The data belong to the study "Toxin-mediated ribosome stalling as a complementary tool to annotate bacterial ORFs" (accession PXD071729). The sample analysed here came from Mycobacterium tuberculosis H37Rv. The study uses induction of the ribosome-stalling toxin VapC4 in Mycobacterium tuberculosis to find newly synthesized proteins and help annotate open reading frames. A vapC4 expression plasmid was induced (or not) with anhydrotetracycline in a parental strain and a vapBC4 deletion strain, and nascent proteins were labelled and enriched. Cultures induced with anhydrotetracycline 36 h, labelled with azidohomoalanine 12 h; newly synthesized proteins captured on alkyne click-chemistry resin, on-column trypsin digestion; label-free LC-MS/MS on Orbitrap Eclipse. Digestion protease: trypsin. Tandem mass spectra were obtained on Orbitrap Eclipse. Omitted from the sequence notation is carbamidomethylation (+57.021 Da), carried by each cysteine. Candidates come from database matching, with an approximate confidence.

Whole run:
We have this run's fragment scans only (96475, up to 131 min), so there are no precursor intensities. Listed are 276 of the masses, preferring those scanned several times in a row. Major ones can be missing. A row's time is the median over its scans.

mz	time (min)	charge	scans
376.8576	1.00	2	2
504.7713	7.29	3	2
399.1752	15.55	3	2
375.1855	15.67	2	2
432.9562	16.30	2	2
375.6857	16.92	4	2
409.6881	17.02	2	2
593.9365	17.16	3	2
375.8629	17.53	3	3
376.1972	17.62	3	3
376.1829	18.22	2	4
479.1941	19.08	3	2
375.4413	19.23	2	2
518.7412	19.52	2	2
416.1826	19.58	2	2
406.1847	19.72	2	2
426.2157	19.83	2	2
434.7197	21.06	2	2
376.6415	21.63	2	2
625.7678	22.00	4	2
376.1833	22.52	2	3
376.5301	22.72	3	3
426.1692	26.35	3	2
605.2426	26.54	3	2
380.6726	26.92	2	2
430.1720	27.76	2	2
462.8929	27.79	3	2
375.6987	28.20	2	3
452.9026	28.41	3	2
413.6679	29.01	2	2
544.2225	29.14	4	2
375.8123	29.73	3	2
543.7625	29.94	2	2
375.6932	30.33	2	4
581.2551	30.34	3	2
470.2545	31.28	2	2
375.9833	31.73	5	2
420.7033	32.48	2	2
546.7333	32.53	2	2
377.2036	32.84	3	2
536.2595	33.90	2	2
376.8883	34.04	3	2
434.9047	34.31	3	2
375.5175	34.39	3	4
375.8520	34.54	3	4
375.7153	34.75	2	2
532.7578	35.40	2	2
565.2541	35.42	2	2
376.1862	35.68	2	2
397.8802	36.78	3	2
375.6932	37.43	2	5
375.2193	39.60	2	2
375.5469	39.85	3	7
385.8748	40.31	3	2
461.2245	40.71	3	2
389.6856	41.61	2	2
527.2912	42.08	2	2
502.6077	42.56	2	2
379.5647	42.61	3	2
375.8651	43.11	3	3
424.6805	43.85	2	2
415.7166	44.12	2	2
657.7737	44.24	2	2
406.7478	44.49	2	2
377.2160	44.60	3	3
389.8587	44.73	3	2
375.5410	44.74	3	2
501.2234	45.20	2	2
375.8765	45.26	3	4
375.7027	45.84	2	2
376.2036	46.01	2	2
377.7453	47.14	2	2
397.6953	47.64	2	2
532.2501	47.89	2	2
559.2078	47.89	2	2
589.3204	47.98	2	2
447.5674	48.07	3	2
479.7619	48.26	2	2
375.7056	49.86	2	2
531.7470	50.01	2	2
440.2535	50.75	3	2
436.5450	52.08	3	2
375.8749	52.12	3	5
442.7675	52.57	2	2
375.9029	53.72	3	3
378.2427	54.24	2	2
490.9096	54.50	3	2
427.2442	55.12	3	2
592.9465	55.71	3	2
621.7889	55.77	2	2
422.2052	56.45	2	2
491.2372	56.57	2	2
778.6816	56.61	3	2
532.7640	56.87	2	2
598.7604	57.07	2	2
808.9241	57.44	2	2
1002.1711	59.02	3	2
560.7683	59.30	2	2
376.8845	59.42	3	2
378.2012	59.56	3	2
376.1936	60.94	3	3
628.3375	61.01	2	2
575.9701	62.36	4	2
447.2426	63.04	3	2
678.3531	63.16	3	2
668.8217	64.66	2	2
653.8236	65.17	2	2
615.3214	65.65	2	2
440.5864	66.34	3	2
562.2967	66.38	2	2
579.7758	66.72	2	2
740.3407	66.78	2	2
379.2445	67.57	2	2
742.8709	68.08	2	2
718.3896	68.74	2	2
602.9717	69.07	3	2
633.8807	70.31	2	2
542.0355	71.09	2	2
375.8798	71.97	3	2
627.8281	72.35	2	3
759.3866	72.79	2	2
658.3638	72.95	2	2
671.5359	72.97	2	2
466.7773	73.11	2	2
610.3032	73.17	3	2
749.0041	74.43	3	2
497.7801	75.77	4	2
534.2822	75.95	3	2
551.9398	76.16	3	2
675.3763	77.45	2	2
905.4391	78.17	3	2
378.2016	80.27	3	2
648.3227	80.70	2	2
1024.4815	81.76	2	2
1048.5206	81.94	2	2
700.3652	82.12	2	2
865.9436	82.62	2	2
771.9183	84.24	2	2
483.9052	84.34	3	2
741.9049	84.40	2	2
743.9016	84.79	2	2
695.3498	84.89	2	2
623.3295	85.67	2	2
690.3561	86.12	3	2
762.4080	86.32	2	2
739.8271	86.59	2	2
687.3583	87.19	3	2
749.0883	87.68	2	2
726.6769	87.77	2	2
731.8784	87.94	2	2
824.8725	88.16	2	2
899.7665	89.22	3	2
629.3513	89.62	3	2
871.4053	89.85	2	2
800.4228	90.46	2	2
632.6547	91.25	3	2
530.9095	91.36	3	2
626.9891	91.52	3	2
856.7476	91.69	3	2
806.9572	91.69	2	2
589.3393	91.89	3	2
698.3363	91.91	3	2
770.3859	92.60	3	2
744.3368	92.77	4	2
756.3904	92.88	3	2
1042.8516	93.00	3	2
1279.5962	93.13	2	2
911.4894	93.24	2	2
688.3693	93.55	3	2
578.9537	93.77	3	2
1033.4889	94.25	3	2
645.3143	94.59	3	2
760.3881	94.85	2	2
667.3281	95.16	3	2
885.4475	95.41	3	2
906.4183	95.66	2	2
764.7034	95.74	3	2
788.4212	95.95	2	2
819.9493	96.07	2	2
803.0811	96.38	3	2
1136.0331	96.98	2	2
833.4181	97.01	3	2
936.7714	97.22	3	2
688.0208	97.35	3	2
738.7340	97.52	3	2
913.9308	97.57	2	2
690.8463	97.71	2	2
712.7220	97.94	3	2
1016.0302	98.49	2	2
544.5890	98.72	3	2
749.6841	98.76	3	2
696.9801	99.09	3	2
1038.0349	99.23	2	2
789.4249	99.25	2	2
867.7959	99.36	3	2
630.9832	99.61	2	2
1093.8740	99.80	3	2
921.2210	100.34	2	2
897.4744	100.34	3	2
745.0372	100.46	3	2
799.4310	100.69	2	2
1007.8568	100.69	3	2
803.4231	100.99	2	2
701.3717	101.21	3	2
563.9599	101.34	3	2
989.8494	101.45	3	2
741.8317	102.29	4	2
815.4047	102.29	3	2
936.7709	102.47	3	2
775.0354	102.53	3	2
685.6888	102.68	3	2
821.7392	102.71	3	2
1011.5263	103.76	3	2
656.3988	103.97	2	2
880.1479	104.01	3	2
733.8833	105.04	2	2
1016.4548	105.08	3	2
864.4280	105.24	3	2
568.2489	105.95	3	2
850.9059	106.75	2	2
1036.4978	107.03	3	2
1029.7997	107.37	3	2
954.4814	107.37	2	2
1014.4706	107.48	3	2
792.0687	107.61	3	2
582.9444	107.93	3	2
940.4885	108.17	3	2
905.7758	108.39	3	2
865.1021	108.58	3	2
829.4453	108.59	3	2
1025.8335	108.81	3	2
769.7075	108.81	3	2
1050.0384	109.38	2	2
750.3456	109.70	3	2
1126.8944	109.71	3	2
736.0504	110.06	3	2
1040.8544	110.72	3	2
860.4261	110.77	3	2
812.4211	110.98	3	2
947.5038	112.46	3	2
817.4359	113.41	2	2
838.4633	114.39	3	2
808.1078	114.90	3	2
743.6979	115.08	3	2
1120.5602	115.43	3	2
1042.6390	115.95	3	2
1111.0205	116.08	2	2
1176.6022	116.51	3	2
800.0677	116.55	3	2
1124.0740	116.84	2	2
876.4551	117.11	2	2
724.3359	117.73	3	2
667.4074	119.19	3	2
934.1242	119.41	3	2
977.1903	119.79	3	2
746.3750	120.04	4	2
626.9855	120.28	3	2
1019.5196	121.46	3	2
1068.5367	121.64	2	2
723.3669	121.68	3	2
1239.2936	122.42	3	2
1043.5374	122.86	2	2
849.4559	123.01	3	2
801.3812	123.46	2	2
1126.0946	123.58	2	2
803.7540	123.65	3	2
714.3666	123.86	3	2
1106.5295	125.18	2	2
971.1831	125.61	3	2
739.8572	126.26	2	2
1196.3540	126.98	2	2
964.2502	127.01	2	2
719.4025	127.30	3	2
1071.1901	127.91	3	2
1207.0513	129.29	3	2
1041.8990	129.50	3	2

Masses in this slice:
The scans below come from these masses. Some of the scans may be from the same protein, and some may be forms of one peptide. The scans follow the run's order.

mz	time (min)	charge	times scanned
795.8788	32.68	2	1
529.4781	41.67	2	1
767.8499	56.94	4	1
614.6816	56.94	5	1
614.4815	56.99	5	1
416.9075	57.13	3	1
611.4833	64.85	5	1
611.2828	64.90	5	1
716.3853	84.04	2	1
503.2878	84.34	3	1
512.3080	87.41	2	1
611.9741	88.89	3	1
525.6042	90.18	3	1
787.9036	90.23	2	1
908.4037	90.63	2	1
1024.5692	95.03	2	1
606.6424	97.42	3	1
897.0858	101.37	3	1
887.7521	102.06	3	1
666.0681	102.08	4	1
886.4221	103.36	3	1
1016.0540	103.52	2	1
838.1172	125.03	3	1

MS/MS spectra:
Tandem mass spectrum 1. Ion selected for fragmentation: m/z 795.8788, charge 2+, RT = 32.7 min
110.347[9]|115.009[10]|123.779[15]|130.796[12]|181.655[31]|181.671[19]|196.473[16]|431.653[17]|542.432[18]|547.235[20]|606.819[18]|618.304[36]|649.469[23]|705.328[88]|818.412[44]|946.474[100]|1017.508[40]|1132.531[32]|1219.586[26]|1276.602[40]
Interpretation: VGASGSDAGAISGSGNQR
Conf.: 90%
From: Putative amidase AmiA2 (amiA2, P9WQ99)
Labelled peaks: 618.30 (y6); 705.33 (y7); 818.41 (y8); 946.47 (y10); 1017.51 (y11); 1132.53 (y12); 1219.59 (y13); 1276.60 (y14)

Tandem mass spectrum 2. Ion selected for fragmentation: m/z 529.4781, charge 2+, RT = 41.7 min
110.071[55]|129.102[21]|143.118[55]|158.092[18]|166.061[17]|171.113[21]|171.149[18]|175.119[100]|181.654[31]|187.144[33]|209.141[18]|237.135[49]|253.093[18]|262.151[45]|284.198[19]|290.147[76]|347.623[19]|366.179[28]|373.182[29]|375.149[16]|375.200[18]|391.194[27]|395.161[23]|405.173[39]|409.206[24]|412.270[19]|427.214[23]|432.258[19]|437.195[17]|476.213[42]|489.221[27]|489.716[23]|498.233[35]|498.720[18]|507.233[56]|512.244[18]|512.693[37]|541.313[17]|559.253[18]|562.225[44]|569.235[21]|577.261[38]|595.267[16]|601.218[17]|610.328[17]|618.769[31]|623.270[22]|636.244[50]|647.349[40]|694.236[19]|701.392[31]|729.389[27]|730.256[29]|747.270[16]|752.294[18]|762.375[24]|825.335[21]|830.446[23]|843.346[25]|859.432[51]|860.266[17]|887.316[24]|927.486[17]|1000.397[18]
Interpretation: unknown

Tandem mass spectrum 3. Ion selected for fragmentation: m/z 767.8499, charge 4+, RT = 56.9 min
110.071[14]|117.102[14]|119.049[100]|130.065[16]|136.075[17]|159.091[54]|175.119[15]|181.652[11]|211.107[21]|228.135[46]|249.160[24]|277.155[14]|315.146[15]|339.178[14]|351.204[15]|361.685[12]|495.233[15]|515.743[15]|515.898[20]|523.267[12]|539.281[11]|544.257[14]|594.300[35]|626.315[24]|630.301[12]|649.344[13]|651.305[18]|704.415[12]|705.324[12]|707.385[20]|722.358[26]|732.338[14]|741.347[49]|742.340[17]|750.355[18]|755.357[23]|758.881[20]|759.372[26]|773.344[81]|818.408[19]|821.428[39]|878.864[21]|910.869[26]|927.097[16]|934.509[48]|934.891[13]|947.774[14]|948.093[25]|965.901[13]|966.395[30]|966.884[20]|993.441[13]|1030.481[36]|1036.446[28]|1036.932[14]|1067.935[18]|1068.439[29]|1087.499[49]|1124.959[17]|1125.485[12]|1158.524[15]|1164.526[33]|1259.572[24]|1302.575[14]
Interpretation: VQATGHQVIWQCDPM(ox)HGNTHESSTGFK
Conf.: 99%
From: Phospho-2-dehydro-3-deoxyheptonate aldolase AroG (aroG, O53512)
Labelled peaks: 351.20 (y3); 539.28 (y5); 626.32 (y6); 755.36 (y7); 1164.53 (y11); 651.31 (y12^2); 773.34 (y14^2); 515.90 (y14^3); 910.87 (y16^2); 1067.94 (y18^2); 228.14 (b2); 594.30 (b6); 722.36 (b7); 361.69 (b7^2); 821.43 (b8); 934.51 (b9); 277.16 (y2-17); 741.35 (y14-64^2); 965.90 (y17-18^2); 966.40 (y17-17^2); 211.11 (b2-17); 705.32 (b7-17); 315.15 (internal WQ); 110.07 (Imm-H); 159.09 (Imm-W); 1068.44 (y18^2 isotope)

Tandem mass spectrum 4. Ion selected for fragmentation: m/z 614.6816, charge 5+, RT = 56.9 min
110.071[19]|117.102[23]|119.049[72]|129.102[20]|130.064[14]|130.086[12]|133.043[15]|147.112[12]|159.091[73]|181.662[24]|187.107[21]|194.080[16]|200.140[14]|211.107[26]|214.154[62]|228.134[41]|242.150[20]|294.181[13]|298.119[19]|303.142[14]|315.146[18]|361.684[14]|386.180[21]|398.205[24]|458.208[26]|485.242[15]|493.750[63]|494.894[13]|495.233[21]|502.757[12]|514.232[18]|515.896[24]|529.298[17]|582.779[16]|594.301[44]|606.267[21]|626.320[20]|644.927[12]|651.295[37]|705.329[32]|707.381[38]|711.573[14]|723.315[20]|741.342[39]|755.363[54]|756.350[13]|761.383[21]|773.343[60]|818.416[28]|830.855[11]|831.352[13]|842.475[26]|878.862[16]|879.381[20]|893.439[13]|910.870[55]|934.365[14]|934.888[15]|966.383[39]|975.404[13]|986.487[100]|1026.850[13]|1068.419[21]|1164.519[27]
Interpretation: VQATGHQVIWQCDPM(ox)HGNTHESSTGFK as its M+1 isotope
Conf.: 90%
From: Phospho-2-dehydro-3-deoxyheptonate aldolase AroG (aroG, O53512)
Labelled peaks: 147.11 (y1); 294.18 (y2); 626.32 (y6); 755.36 (y7); 1164.52 (y11); 582.78 (y11^2); 651.30 (y12^2); 773.34 (y14^2); 515.90 (y14^3); 830.86 (y15^2); 910.87 (y16^2); 228.13 (b2); 594.30 (b6); 361.68 (b7^2); 129.10 (y1-18); 130.09 (y1-17); 741.34 (y14-64^2); 966.38 (y17-17^2); 211.11 (b2-17); 705.33 (b7-17); 200.14 (a2); 110.07 (Imm-H); 133.04 (Imm-C(cam)); 159.09 (Imm-W); 831.35 (y15^2 isotope)

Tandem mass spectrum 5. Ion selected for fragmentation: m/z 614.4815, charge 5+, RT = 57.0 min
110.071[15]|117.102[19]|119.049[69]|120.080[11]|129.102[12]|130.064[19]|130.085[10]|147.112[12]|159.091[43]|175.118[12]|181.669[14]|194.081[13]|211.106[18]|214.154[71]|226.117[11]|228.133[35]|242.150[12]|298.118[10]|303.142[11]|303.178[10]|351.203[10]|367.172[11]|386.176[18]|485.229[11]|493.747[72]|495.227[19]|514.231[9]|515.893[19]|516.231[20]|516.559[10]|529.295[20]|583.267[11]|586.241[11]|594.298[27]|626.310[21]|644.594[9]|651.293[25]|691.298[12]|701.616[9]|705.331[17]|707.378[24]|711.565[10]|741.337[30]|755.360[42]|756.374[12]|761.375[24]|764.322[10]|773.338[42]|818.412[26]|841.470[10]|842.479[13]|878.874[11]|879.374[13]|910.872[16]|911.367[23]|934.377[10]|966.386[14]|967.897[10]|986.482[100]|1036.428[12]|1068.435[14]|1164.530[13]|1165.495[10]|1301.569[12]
The same neutral mass as scan 3, in a different charge state and at about the same time. Shared peaks include scan 3's y3, y6, y7, y11, y12^2, y14^2, y14^3 and y16^2.
Interpretation: VQATGHQVIWQCDPM(ox)HGNTHESSTGFK
Conf.: 90%
From: Phospho-2-dehydro-3-deoxyheptonate aldolase AroG (aroG, O53512)
Labelled peaks: 147.11 (y1); 351.20 (y3); 626.31 (y6); 755.36 (y7); 1164.53 (y11); 1301.57 (y12); 651.29 (y12^2); 773.34 (y14^2); 515.89 (y14^3); 910.87 (y16^2); 228.13 (b2); 594.30 (b6); 129.10 (y1-18); 130.09 (y1-17); 741.34 (y14-64^2); 764.32 (y14-18^2); 878.87 (y16-64^2); 966.39 (y17-17^2); 1165.50 (y20-17^2); 211.11 (b2-17); 705.33 (b7-17); 367.17 (internal ATGH); 110.07 (Imm-H); 120.08 (Imm-F); 159.09 (Imm-W); 516.23 (y14^3 isotope); 879.37 (y16-64^2 isotope); 911.37 (y16^2 isotope)

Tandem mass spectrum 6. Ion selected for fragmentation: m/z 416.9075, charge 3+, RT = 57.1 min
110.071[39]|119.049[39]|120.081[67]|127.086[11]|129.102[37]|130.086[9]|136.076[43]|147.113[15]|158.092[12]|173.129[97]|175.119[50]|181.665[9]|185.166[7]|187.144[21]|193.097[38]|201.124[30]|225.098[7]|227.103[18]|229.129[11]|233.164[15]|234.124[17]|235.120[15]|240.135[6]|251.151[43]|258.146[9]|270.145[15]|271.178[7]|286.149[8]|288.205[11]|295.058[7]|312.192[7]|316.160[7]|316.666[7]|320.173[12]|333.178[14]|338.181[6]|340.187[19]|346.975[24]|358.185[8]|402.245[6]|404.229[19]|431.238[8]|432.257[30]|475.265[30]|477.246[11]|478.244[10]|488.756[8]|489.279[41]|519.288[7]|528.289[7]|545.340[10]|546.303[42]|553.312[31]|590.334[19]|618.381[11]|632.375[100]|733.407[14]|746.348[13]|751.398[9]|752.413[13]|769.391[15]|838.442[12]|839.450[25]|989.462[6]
Interpretation: LHPEILAATQR
Conf.: 99%
From: Putative amidase AmiA2 (amiA2, P9WQ99)
Labelled peaks: 175.12 (y1); 404.23 (y3); 475.27 (y4); 546.30 (y5); 251.15 (b2); 477.25 (b4); 590.33 (b5); 158.09 (y1-17); 286.15 (y2-17); 229.13 (y4-18^2); 528.29 (y5-18); 340.19 (internal PEI); 110.07 (Imm-H)

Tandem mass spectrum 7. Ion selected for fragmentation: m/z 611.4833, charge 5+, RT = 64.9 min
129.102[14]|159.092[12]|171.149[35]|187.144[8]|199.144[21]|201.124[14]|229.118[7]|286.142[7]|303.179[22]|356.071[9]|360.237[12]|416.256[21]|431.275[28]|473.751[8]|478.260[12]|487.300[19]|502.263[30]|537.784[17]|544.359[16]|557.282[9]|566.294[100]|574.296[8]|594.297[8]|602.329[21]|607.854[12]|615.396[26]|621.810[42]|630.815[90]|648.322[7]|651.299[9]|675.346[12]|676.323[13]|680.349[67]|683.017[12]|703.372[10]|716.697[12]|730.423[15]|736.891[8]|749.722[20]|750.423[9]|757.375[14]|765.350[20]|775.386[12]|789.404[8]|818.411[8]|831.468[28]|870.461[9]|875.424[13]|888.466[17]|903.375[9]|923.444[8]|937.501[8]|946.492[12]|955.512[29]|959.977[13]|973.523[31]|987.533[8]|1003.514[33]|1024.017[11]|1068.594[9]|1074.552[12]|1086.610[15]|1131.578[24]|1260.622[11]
Interpretation: VQATGHQVIWQCDPMHGNTHESSTGFK as its M+1 isotope
Conf.: 35%
Could also be: none of these, 65%
From: Phospho-2-dehydro-3-deoxyheptonate aldolase AroG (aroG, O53512), if the peptide is right
Labelled peaks: 651.30 (y12^2); 765.35 (y14^2); 594.30 (b6); 129.10 (y1-18); 159.09 (Imm-W)

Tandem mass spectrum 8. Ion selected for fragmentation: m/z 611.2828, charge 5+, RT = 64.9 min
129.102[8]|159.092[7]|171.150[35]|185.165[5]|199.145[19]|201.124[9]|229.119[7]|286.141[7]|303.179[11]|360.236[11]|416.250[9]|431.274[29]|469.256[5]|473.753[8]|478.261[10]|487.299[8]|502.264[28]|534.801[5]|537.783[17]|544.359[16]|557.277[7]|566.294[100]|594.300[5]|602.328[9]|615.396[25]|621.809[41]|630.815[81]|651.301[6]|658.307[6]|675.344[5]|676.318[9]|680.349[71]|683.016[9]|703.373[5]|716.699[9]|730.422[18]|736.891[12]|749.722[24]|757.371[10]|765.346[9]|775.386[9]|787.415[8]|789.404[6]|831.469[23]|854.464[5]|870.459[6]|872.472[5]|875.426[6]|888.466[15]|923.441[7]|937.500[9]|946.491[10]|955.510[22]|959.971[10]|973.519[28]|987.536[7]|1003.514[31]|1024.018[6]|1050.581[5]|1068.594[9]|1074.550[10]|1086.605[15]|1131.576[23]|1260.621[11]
Compared with scan 3, this peptide measures about 15.99 Da lighter. Shared peaks include that scan's b6 and y12^2. Shifted by that mass, divided by the ion's charge: that scan's y14^2 to 765.35.
Interpretation: VQATGHQVIWQCDPMHGNTHESSTGFK
Conf.: 60%
Could also be: none of these, 40%
From: Phospho-2-dehydro-3-deoxyheptonate aldolase AroG (aroG, O53512), if the peptide is right
Labelled peaks: 651.30 (y12^2); 765.35 (y14^2); 594.30 (b6); 129.10 (y1-18); 159.09 (Imm-W)
Another precursor seems to contribute: KVVVTKDETTIVEGAGDTDAIAGR (4+), giving 303.18 (y3); 487.30 (y5); 602.33 (y6); 703.37 (y7); 875.43 (y9)

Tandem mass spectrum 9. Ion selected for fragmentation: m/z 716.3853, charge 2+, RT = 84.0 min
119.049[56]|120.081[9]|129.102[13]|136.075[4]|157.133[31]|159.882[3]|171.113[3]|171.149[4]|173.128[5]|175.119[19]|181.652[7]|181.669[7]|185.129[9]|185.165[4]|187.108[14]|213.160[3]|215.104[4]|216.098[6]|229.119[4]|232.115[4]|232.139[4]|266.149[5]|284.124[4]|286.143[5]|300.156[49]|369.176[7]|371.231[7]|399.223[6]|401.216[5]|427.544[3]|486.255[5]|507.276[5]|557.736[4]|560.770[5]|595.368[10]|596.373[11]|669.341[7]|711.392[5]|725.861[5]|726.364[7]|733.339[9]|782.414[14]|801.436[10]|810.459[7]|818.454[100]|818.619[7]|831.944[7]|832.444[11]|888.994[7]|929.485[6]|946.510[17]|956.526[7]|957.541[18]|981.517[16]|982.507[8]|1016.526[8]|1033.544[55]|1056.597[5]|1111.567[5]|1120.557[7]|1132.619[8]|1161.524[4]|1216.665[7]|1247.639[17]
Interpretation: AIDVSQPTLNAFR
Conf.: 99%
From: Putative amidase AmiA2 (amiA2, P9WQ99)
Labelled peaks: 175.12 (y1); 818.45 (y7); 946.51 (y8); 1033.54 (y9); 1132.62 (y10); 1247.64 (y11); 185.13 (b2); 300.16 (b3); 399.22 (b4); 486.26 (b5); 801.44 (y7-17); 401.22 (y7-17^2); 929.49 (y8-17); 1016.53 (y9-17); 157.13 (a2); 371.23 (a4); 187.11 (internal VS); 215.10 (internal DV); 216.10 (internal SQ); 229.12 (internal ID); 120.08 (Imm-F)

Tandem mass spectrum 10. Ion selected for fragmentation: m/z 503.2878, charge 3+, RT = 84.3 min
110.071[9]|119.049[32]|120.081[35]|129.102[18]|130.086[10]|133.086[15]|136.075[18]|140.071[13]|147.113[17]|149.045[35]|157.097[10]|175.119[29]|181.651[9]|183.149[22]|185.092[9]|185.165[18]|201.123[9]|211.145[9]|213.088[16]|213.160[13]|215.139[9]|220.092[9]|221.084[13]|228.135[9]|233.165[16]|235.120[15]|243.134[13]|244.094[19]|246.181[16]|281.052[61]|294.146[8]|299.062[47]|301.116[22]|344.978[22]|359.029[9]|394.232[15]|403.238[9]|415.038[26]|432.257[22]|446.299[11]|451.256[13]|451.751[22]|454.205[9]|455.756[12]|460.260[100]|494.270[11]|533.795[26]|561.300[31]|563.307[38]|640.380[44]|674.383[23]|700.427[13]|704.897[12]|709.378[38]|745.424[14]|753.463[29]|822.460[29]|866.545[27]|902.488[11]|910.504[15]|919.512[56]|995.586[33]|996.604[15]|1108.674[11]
Interpretation: VGDQLELLGHTVVK
Conf.: 99%
From: Putative amidase AmiA2 (amiA2, P9WQ99)
Labelled peaks: 147.11 (y1); 246.18 (y2); 446.30 (y4); 640.38 (y6); 753.46 (y7); 866.55 (y8); 995.59 (y9); 1108.67 (y10); 451.26 (y12^3); 704.90 (y13^2); 157.10 (b2); 130.09 (y1-17); 215.14 (y4-17^2); 129.10 (a2); 110.07 (Imm-H)
Another precursor seems to contribute: ETVLFPIVRPHSN (3+), giving 220.09 (y2); 454.21 (y4); 709.38 (y6); 822.46 (y7); 919.51 (y8)

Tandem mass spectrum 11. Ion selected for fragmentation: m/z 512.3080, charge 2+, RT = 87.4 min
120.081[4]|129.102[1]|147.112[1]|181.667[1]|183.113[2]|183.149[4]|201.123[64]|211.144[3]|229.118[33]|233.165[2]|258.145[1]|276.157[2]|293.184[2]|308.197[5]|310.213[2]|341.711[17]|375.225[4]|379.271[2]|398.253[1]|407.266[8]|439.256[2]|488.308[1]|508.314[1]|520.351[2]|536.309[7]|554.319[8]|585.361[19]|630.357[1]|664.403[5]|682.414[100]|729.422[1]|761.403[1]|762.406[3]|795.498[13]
Interpretation: DLLPPIVEK
Conf.: 99%
From: Phospho-2-dehydro-3-deoxyheptonate aldolase AroG (aroG, O53512)
Labelled peaks: 147.11 (y1); 276.16 (y2); 375.23 (y3); 488.31 (y4); 585.36 (y5); 293.18 (y5^2); 682.41 (y6); 341.71 (y6^2); 795.50 (y7); 398.25 (y7^2); 229.12 (b2); 439.26 (b4); 536.31 (b5); 129.10 (y1-18); 258.15 (y2-18); 664.40 (y6-18); 201.12 (a2); 508.31 (a5); 183.15 (internal LP-28); 211.14 (internal LP); 308.20 (internal LPP); 310.21 (internal PIV); 407.27 (internal PPIV)

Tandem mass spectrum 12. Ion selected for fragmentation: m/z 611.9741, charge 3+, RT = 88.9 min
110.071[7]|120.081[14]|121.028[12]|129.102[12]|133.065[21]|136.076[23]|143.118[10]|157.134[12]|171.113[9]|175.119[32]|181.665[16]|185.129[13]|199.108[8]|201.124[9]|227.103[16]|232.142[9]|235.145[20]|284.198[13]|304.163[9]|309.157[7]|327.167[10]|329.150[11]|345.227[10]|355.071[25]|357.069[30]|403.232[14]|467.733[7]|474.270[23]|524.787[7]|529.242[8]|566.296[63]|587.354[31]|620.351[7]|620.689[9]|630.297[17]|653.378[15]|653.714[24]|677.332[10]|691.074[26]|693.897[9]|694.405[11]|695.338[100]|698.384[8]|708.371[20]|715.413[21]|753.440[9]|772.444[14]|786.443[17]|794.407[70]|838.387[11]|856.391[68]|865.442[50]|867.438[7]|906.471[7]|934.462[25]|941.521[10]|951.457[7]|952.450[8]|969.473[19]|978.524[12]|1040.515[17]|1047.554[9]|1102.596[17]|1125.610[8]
Interpretation: LGPNM(ox)TPELAVEYVER
Conf.: 99%
From: Phospho-2-dehydro-3-deoxyheptonate aldolase AroG (aroG, O53512)
Labelled peaks: 175.12 (y1); 304.16 (y2); 403.23 (y3); 566.30 (y4); 695.34 (y5); 794.41 (y6); 865.44 (y7); 978.52 (y8); 171.11 (b2); 529.24 (b5); 630.30 (b6); 856.39 (b8); 969.47 (b9); 1040.52 (b10); 677.33 (y5-18); 838.39 (b8-18); 951.46 (b9-18); 952.45 (b9-17); 143.12 (a2); 157.13 (internal LA-28); 185.13 (internal LA); 199.11 (internal TP); 227.10 (internal PE); 284.20 (internal LAV); 136.08 (Imm-Y)

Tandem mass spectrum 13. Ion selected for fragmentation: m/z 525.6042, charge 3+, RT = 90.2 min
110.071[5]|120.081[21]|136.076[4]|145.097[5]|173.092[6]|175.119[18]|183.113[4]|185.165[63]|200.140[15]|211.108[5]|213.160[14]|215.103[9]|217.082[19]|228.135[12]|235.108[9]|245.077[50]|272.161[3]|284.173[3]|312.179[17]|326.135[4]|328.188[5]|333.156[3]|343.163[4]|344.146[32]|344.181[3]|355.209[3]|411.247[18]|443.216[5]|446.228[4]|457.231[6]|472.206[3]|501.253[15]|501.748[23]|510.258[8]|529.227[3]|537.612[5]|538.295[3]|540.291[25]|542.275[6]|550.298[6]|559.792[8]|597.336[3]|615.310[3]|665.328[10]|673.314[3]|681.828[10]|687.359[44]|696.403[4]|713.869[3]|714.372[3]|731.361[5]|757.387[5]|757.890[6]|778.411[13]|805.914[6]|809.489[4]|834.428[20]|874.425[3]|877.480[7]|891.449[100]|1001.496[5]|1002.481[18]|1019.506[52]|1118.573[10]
Interpretation: IVDEVQGFFEVHR
Conf.: 99%
From: Phospho-2-dehydro-3-deoxyheptonate aldolase AroG (aroG, O53512)
Labelled peaks: 175.12 (y1); 312.18 (y2); 411.25 (y3); 540.29 (y4); 687.36 (y5); 344.18 (y5^2); 834.43 (y6); 891.45 (y7); 446.23 (y7^2); 1019.51 (y8); 510.26 (y8^2); 1118.57 (y9); 559.79 (y9^2); 681.83 (y11^2); 731.36 (y12^2); 213.16 (b2); 328.19 (b3); 457.23 (b4); 874.43 (y7-17); 1001.50 (y8-18); 1002.48 (y8-17); 501.25 (y8-18^2); 501.75 (y8-17^2); 615.31 (y10-18^2); 673.31 (y11-17^2); 185.17 (a2); 215.10 (internal VD); 217.08 (internal DE-28); 245.08 (internal DE); 326.14 (internal VDE-18); 333.16 (internal QGF); 344.15 (internal VDE); 443.22 (internal VDEV); 472.21 (internal DEVQ); 110.07 (Imm-H); 120.08 (Imm-F)
Another precursor seems to contribute: NIDFPSYTSHELVEIAHK (4+), giving 228.14 (b2); 284.17 (y2); 343.16 (b3); 355.21 (y3); 597.34 (y5); 696.40 (y6); 809.49 (y7)

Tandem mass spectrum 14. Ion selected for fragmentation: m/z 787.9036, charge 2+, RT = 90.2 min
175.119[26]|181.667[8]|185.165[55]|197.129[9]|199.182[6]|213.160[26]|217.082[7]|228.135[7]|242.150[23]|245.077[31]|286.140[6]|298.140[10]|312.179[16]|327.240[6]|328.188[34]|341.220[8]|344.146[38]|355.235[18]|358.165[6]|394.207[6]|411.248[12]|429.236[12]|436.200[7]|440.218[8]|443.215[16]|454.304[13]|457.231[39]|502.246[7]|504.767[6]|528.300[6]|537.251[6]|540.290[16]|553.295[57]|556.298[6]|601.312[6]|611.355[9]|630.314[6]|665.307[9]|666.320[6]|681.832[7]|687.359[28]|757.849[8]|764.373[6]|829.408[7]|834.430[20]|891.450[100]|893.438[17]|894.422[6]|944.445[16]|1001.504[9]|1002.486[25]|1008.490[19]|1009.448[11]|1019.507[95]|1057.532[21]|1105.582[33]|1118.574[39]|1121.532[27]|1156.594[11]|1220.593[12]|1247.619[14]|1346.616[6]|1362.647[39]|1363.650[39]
Same neutral mass as scan 13, at another charge and at about the same time. The peaks in common include scan 13's y3, y4, y5, y6, y7, y8, y9 and y11^2.
Interpretation: IVDEVQGFFEVHR
Conf.: 99%
From: Phospho-2-dehydro-3-deoxyheptonate aldolase AroG (aroG, O53512)
Labelled peaks: 175.12 (y1); 312.18 (y2); 411.25 (y3); 540.29 (y4); 687.36 (y5); 834.43 (y6); 891.45 (y7); 1019.51 (y8); 1118.57 (y9); 1247.62 (y10); 1362.65 (y11); 681.83 (y11^2); 213.16 (b2); 328.19 (b3); 457.23 (b4); 556.30 (b5); 1001.50 (y8-18); 1002.49 (y8-17); 185.17 (a2); 429.24 (a4); 528.30 (a5); 217.08 (internal DE-28); 228.14 (internal VQ); 245.08 (internal DE); 344.15 (internal VDE); 443.22 (internal VDEV); 1363.65 (y11 isotope)

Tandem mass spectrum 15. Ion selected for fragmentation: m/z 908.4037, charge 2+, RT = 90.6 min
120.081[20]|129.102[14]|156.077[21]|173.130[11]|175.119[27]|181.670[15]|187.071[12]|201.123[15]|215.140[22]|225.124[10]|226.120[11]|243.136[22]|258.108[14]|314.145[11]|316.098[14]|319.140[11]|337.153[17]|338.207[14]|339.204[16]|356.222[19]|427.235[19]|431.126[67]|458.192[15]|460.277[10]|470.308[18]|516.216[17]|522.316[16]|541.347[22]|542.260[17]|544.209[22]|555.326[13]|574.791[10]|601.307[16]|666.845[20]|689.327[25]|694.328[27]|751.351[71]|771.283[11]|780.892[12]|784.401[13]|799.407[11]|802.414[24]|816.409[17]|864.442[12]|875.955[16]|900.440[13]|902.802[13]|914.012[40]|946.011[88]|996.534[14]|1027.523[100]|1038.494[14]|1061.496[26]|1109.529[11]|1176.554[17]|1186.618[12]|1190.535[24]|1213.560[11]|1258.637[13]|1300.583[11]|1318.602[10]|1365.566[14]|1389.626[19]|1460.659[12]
Interpretation: LSDGDDGEPQLFDLSAH
Conf.: 99%
From: Phospho-2-dehydro-3-deoxyheptonate aldolase AroG (aroG, O53512)
Labelled peaks: 156.08 (y1); 314.15 (y3); 427.24 (y4); 542.26 (y5); 689.33 (y6); 802.41 (y7); 1027.52 (y9); 201.12 (b2); 784.40 (y7-18); 771.28 (b8-18); 173.13 (a2); 339.20 (internal PQL); 120.08 (Imm-F)

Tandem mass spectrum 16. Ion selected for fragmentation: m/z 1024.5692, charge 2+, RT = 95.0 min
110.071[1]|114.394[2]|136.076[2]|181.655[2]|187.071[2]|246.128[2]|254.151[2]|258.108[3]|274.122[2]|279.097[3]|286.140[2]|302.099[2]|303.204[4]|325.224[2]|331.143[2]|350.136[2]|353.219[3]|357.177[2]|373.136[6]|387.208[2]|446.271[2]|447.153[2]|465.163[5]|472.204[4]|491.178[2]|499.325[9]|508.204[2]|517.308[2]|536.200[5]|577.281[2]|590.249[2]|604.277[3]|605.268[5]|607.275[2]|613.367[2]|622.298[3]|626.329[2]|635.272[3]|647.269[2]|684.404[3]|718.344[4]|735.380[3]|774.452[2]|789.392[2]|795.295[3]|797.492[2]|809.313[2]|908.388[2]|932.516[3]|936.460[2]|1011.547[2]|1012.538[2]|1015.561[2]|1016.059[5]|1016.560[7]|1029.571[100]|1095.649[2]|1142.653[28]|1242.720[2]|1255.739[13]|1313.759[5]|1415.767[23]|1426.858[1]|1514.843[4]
Interpretation: QIDGAHIAFAQVIANPVGVK
Conf.: 99%
From: Phospho-2-dehydro-3-deoxyheptonate aldolase AroG (aroG, O53512)
Labelled peaks: 303.20 (y3); 499.33 (y5); 613.37 (y6); 684.40 (y7); 797.49 (y8); 1095.65 (y11); 1242.72 (y12); 1313.76 (y13); 1426.86 (y14); 357.18 (b3); 622.30 (b6); 735.38 (b7); 626.33 (b12^2); 605.27 (b6-17); 789.39 (b8-17); 936.46 (b9-17); 1015.56 (precursor-18^2); 1016.06 (precursor-17^2); 110.07 (Imm-H); 1016.56 (precursor-17^2 isotope)
Another precursor seems to contribute: YDADAVCIIPGTASVAGITR (2+), giving 279.10 (b2); 350.14 (b3); 446.27 (y4); 465.16 (b4); 517.31 (y5); 536.20 (b5); 635.27 (b6); 774.45 (y8); 795.30 (b7); 908.39 (b8); 932.52 (y10); 1029.57 (y11); 1142.65 (y12); 1255.74 (y13); 1415.77 (y14); 1514.84 (y15)

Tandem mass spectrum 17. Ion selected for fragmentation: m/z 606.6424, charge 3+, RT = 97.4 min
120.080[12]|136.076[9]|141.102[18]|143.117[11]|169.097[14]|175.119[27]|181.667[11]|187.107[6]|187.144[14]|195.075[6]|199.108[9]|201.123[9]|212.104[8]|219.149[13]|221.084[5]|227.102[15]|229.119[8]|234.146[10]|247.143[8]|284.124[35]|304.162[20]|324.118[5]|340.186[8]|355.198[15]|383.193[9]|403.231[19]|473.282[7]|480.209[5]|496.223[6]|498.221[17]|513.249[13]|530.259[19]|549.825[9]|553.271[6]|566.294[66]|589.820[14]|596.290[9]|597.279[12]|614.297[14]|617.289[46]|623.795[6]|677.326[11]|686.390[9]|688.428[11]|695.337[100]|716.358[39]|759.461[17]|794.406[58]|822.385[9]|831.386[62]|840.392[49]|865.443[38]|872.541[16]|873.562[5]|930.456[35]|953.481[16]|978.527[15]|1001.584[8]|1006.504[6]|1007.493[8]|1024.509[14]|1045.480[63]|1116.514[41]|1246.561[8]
Against scan 12, the neutral mass is about 16.00 Da lighter. Recurring here: scan 12's y1, y2, y3, y4, y5, y6, y7 and y8. Moved by the same mass: that scan's b5 to 513.25, b6 to 614.30, b8 to 840.39, b9 to 953.48, b10 to 1024.51.
Interpretation: LGPNMTPELAVEYVER
Conf.: 99%
From: Phospho-2-dehydro-3-deoxyheptonate aldolase AroG (aroG, O53512)
Labelled peaks: 175.12 (y1); 304.16 (y2); 403.23 (y3); 566.29 (y4); 695.34 (y5); 794.41 (y6); 865.44 (y7); 978.53 (y8); 513.25 (b5); 614.30 (b6); 840.39 (b8); 953.48 (b9); 1024.51 (b10); 677.33 (y5-18); 496.22 (b5-17); 596.29 (b6-18); 822.39 (b8-18); 1006.50 (b10-18); 1007.49 (b10-17); 143.12 (a2); 199.11 (internal TP); 201.12 (internal VE-28); 212.10 (internal PN); 227.10 (internal PE); 229.12 (internal VE); 340.19 (internal PEL); 136.08 (Imm-Y)

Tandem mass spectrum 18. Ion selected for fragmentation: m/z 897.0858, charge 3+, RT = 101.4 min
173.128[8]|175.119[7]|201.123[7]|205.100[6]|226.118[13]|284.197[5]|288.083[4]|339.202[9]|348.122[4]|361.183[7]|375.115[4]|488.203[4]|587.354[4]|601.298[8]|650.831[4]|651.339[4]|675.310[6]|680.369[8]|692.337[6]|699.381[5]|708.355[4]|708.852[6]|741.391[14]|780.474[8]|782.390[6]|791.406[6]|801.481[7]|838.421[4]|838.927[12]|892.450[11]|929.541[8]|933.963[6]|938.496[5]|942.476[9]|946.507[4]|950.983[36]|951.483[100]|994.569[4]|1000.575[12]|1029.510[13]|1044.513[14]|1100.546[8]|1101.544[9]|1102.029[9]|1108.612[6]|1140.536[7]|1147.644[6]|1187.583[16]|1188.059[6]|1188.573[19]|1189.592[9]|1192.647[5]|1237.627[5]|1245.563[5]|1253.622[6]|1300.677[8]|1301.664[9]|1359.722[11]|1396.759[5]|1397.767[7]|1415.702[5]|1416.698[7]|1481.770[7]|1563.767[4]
Relative to scan 15, this peptide measures about 873.44 Da heavier. Recurring here: scan 15's b2. Moved by the same mass: that scan's y1 to 1029.51 (y8 here), y3 to 1187.58 (y10 here), y4 to 1300.68 (y11 here), y5 to 1415.70 (y12 here).
Interpretation: LSDGDDGEPQLFDLSAHTVW(diox)IGER
Conf.: 85%
Could also be: none of these, 15%
From: Phospho-2-dehydro-3-deoxyheptonate aldolase AroG (aroG, O53512)
Labelled peaks: 175.12 (y1); 361.18 (y3); 692.34 (y5); 791.41 (y6); 892.45 (y7); 1029.51 (y8); 1100.55 (y9); 1187.58 (y10); 1300.68 (y11); 650.83 (y11^2); 1415.70 (y12); 708.36 (y12^2); 838.42 (y14^2); 950.98 (y16^2); 1101.54 (y19^2); 201.12 (b2); 488.20 (b5); 675.31 (y5-17); 942.48 (y16-17^2); 173.13 (a2); 288.08 (internal DGD); 339.20 (internal PQL); 375.12 (internal SDGD); 601.30 (internal PQLFD); 651.34 (y11^2 isotope); 708.85 (y12^2 isotope); 1416.70 (y12 isotope)

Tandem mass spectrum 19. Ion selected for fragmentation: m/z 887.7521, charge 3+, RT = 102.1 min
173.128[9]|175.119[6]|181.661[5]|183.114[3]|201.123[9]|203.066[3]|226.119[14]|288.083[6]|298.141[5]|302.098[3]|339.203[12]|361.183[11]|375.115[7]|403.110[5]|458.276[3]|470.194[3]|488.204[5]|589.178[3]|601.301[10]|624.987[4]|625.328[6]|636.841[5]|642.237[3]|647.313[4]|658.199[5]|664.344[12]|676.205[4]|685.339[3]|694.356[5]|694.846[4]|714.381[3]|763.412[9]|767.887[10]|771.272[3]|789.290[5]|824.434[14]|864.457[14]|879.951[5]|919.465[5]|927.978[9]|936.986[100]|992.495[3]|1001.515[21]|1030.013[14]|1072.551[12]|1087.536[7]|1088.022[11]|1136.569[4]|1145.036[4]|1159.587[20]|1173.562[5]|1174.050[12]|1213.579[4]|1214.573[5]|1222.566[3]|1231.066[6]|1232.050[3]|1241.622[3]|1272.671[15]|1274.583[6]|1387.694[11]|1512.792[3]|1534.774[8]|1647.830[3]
Compared with scan 18, the neutral mass is about 28.00 Da lighter. Recurring here: scan 18's b2, b5, y1 and y3. Moved by the same mass: that scan's y5 to 664.34, y6 to 763.41, y7 to 864.46, y8 to 1001.52, y9 to 1072.55.
Interpretation: LSDGDDGEPQLFDLSAHTVW(kyn)IGER
Conf.: 90%
From: Phospho-2-dehydro-3-deoxyheptonate aldolase AroG (aroG, O53512)
Labelled peaks: 175.12 (y1); 361.18 (y3); 664.34 (y5); 763.41 (y6); 864.46 (y7); 1001.52 (y8); 1072.55 (y9); 1159.59 (y10); 1272.67 (y11); 636.84 (y11^2); 1387.69 (y12); 694.36 (y12^2); 1534.77 (y13); 767.89 (y13^2); 1647.83 (y14); 824.43 (y14^2); 936.99 (y16^2); 1030.01 (y18^2); 1087.54 (y19^2); 1145.04 (y20^2); 1173.56 (y21^2); 1231.07 (y22^2); 1274.58 (y23^2); 201.12 (b2); 488.20 (b5); 789.29 (b8); 647.31 (y5-17); 685.34 (y12-18^2); 879.95 (y15-17^2); 927.98 (y16-18^2); 992.50 (y17-18^2); 1222.57 (y22-17^2); 183.11 (b2-18); 298.14 (b3-18); 470.19 (b5-18); 642.24 (b7-18); 771.27 (b8-18); 173.13 (a2); 203.07 (internal SD); 226.12 (internal PQ); 288.08 (internal DGD); 302.10 (internal DGE); 339.20 (internal PQL); 375.12 (internal SDGD); 403.11 (internal DGDD); 601.30 (internal PQLFD); 714.38 (internal PQLFDL)

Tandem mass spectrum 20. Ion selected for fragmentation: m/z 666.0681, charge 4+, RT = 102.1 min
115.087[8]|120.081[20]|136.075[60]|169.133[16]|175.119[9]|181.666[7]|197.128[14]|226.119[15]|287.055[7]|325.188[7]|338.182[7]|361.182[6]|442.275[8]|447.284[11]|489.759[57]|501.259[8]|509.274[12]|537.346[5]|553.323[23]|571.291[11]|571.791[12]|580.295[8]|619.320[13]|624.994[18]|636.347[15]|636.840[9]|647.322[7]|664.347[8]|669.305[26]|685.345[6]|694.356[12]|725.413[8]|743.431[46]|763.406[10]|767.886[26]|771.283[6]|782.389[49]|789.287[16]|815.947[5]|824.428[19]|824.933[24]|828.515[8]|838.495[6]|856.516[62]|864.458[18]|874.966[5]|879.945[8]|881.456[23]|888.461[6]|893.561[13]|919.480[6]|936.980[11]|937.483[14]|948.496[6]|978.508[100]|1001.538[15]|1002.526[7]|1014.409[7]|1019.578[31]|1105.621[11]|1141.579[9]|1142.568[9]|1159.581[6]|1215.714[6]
Same neutral mass as scan 19, in a different charge state and at about the same time. Shared peaks include scan 19's y6, y7, y10, y11^2, y12^2, y13^2, y14^2 and y16^2.
Interpretation: LSDGDDGEPQLFDLSAHTVW(kyn)IGER
Conf.: 85%
Could also be: none of these, 15%
From: Phospho-2-dehydro-3-deoxyheptonate aldolase AroG (aroG, O53512)
Labelled peaks: 175.12 (y1); 361.18 (y3); 664.35 (y5); 763.41 (y6); 864.46 (y7); 501.26 (y8^2); 1159.58 (y10); 580.30 (y10^2); 636.84 (y11^2); 694.36 (y12^2); 767.89 (y13^2); 824.43 (y14^2); 888.46 (y15^2); 936.98 (y16^2); 624.99 (y16^3); 789.29 (b8); 1014.41 (b10); 647.32 (y5-17); 1141.58 (y10-18); 1142.57 (y10-17); 571.29 (y10-18^2); 571.79 (y10-17^2); 685.35 (y12-18^2); 879.95 (y15-17^2); 771.28 (b8-18); 338.18 (internal HTV); 120.08 (Imm-F); 824.93 (y14^2 isotope); 937.48 (y16^2 isotope)

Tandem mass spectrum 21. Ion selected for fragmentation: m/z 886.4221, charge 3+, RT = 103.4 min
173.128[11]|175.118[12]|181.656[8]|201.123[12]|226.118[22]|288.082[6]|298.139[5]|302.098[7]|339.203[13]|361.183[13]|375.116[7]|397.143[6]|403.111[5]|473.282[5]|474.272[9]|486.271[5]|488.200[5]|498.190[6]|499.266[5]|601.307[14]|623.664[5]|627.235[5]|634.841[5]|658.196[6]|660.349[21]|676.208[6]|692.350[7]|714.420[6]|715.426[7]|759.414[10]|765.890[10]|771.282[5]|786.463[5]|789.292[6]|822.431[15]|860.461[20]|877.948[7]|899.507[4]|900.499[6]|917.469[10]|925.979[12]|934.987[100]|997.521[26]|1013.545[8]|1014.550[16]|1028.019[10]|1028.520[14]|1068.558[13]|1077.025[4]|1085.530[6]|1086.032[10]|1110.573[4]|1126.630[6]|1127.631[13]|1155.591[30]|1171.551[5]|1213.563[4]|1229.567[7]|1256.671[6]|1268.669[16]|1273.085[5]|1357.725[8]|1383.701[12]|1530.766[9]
Relative to scan 19, the neutral mass is about 3.99 Da lighter. Recurring here: that scan's b2, b5, b8, y1 and y3. Shifted by that mass: scan 19's y5 to 660.35, y6 to 759.41, y7 to 860.46, y8 to 997.52, y9 to 1068.56.
Interpretation: LSDGDDGEPQLFDLSAHTVWIGER
Conf.: 99%
From: Phospho-2-dehydro-3-deoxyheptonate aldolase AroG (aroG, O53512)
Labelled peaks: 175.12 (y1); 361.18 (y3); 474.27 (y4); 660.35 (y5); 759.41 (y6); 860.46 (y7); 997.52 (y8); 499.27 (y8^2); 1068.56 (y9); 1155.59 (y10); 1268.67 (y11); 634.84 (y11^2); 1383.70 (y12); 692.35 (y12^2); 1530.77 (y13); 765.89 (y13^2); 822.43 (y14^2); 934.99 (y16^2); 1028.02 (y18^2); 1085.53 (y19^2); 1171.55 (y21^2); 201.12 (b2); 488.20 (b5); 789.29 (b8); 877.95 (y15-17^2); 925.98 (y16-18^2); 1077.03 (y19-17^2); 298.14 (b3-18); 771.28 (b8-18); 173.13 (a2); 226.12 (internal PQ); 288.08 (internal DGD); 302.10 (internal DGE); 339.20 (internal PQL); 375.12 (internal SDGD); 403.11 (internal DGDD); 486.27 (internal PQLF); 1028.52 (y18^2 isotope); 1086.03 (y19^2 isotope)

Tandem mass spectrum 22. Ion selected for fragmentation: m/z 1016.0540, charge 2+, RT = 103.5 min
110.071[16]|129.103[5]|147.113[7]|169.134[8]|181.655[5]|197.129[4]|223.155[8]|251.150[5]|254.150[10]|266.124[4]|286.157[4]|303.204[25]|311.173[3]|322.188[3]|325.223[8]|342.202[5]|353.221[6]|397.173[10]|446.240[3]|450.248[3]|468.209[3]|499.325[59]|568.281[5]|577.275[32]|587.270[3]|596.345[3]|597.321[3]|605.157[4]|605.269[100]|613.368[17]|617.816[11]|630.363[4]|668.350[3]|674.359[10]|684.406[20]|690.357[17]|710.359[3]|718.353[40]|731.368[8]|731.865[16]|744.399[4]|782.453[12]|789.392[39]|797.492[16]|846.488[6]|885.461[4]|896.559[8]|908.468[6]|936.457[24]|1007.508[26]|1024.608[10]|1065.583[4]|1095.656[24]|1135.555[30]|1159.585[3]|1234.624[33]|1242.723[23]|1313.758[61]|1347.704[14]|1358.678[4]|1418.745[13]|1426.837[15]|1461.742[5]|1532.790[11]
Relative to scan 16, the neutral mass is about 17.03 Da lighter. Shared peaks include that scan's y5, y6, y7, y8, y11, y12, y13 and y14. Moved by the same mass, divided by the ion's charge: that scan's b6 to 605.27, b7 to 718.35, b12^2 to 617.82.
Interpretation: (pyro)-QIDGAHIAFAQVIANPVGVK
Conf.: 99%
From: Phospho-2-dehydro-3-deoxyheptonate aldolase AroG (aroG, O53512)
Labelled peaks: 147.11 (y1); 303.20 (y3); 499.33 (y5); 613.37 (y6); 684.41 (y7); 797.49 (y8); 896.56 (y9); 1024.61 (y10); 1095.66 (y11); 1242.72 (y12); 1313.76 (y13); 1426.84 (y14); 782.45 (y15^2); 846.49 (y17^2); 397.17 (b4); 468.21 (b5); 605.27 (b6); 718.35 (b7); 789.39 (b8); 936.46 (b9); 1135.56 (b11); 568.28 (b11^2); 1234.62 (b12); 617.82 (b12^2); 1347.70 (b13); 674.36 (b13^2); 1418.75 (b14); 1532.79 (b15); 129.10 (y1-18); 596.35 (y6-17); 197.13 (a2); 577.28 (a6); 690.36 (a7); 908.47 (a9); 223.16 (internal HI-28); 251.15 (internal HI); 254.15 (internal PVG); 266.12 (internal GAH); 311.17 (internal NPV); 322.19 (internal AHI); 353.22 (internal PVGV); 446.24 (internal FAQV); 110.07 (Imm-H)

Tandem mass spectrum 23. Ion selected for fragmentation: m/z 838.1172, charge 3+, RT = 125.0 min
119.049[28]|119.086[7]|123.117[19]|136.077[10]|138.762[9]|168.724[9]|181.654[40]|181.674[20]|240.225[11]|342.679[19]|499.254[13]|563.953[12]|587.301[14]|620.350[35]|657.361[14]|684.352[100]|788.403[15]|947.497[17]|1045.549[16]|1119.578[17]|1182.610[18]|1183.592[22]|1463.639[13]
Interpretation: VGSIFDIVDVVLAPTTAQPPPM(ox)AR as its M+2 isotope
Conf.: 60%
Could also be: none of these, 40%
From: Putative amidase AmiA2 (amiA2, P9WQ99), if the peptide is right
Labelled peaks: 587.30 (y5); 684.35 (y6); 342.68 (y6^2); 1182.61 (y11); 1045.55 (b10); 620.35 (y6-64); 499.25 (internal PTTAQ)

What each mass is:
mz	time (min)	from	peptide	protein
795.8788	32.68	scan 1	VGASGSDAGAISGSGNQR	amiA2
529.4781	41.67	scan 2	unknown	-
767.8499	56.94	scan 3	VQATGHQVIWQCDPM(ox)HGNTHESSTGFK	aroG
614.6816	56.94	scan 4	VQATGHQVIWQCDPM(ox)HGNTHESSTGFK as its M+1 isotope	aroG
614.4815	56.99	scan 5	VQATGHQVIWQCDPM(ox)HGNTHESSTGFK	aroG
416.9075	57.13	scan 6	LHPEILAATQR	amiA2
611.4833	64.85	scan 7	VQATGHQVIWQCDPMHGNTHESSTGFK as its M+1 isotope (only a guess)	aroG, if the peptide is right
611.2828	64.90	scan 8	VQATGHQVIWQCDPMHGNTHESSTGFK (uncertain)	aroG, if the peptide is right
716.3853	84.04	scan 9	AIDVSQPTLNAFR	amiA2
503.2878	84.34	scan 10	VGDQLELLGHTVVK	amiA2
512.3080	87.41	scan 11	DLLPPIVEK	aroG
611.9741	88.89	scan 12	LGPNM(ox)TPELAVEYVER	aroG
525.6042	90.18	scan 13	IVDEVQGFFEVHR	aroG
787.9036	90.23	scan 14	IVDEVQGFFEVHR	aroG
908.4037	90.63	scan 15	LSDGDDGEPQLFDLSAH	aroG
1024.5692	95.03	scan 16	QIDGAHIAFAQVIANPVGVK	aroG
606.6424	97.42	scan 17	LGPNMTPELAVEYVER	aroG
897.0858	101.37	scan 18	LSDGDDGEPQLFDLSAHTVW(diox)IGER	aroG
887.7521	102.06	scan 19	LSDGDDGEPQLFDLSAHTVW(kyn)IGER	aroG
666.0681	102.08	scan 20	LSDGDDGEPQLFDLSAHTVW(kyn)IGER	aroG
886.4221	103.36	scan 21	LSDGDDGEPQLFDLSAHTVWIGER	aroG
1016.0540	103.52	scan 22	(pyro)-QIDGAHIAFAQVIANPVGVK	aroG
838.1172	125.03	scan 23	VGSIFDIVDVVLAPTTAQPPPM(ox)AR as its M+2 isotope (uncertain)	amiA2, if the peptide is right

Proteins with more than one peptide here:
- Scans 1, 6, 9 and 10: 4 peptides of Putative amidase AmiA2 (amiA2, P9WQ99). These scans cover residues 2-19, 47-59 and 287-311 of its 484 residues. Scan 23 may belong here too.
- Scans 3, 4, 5, 11, 12, 13, 14, 15, 16, 17, 18, 19, 20, 21 and 22: 7 peptides of Phospho-2-dehydro-3-deoxyheptonate aldolase AroG (aroG, O53512). These scans cover residues 261-284, 287-322, 345-380 and 387-399 of its 462 residues. Scans 7 and 8 may belong here too.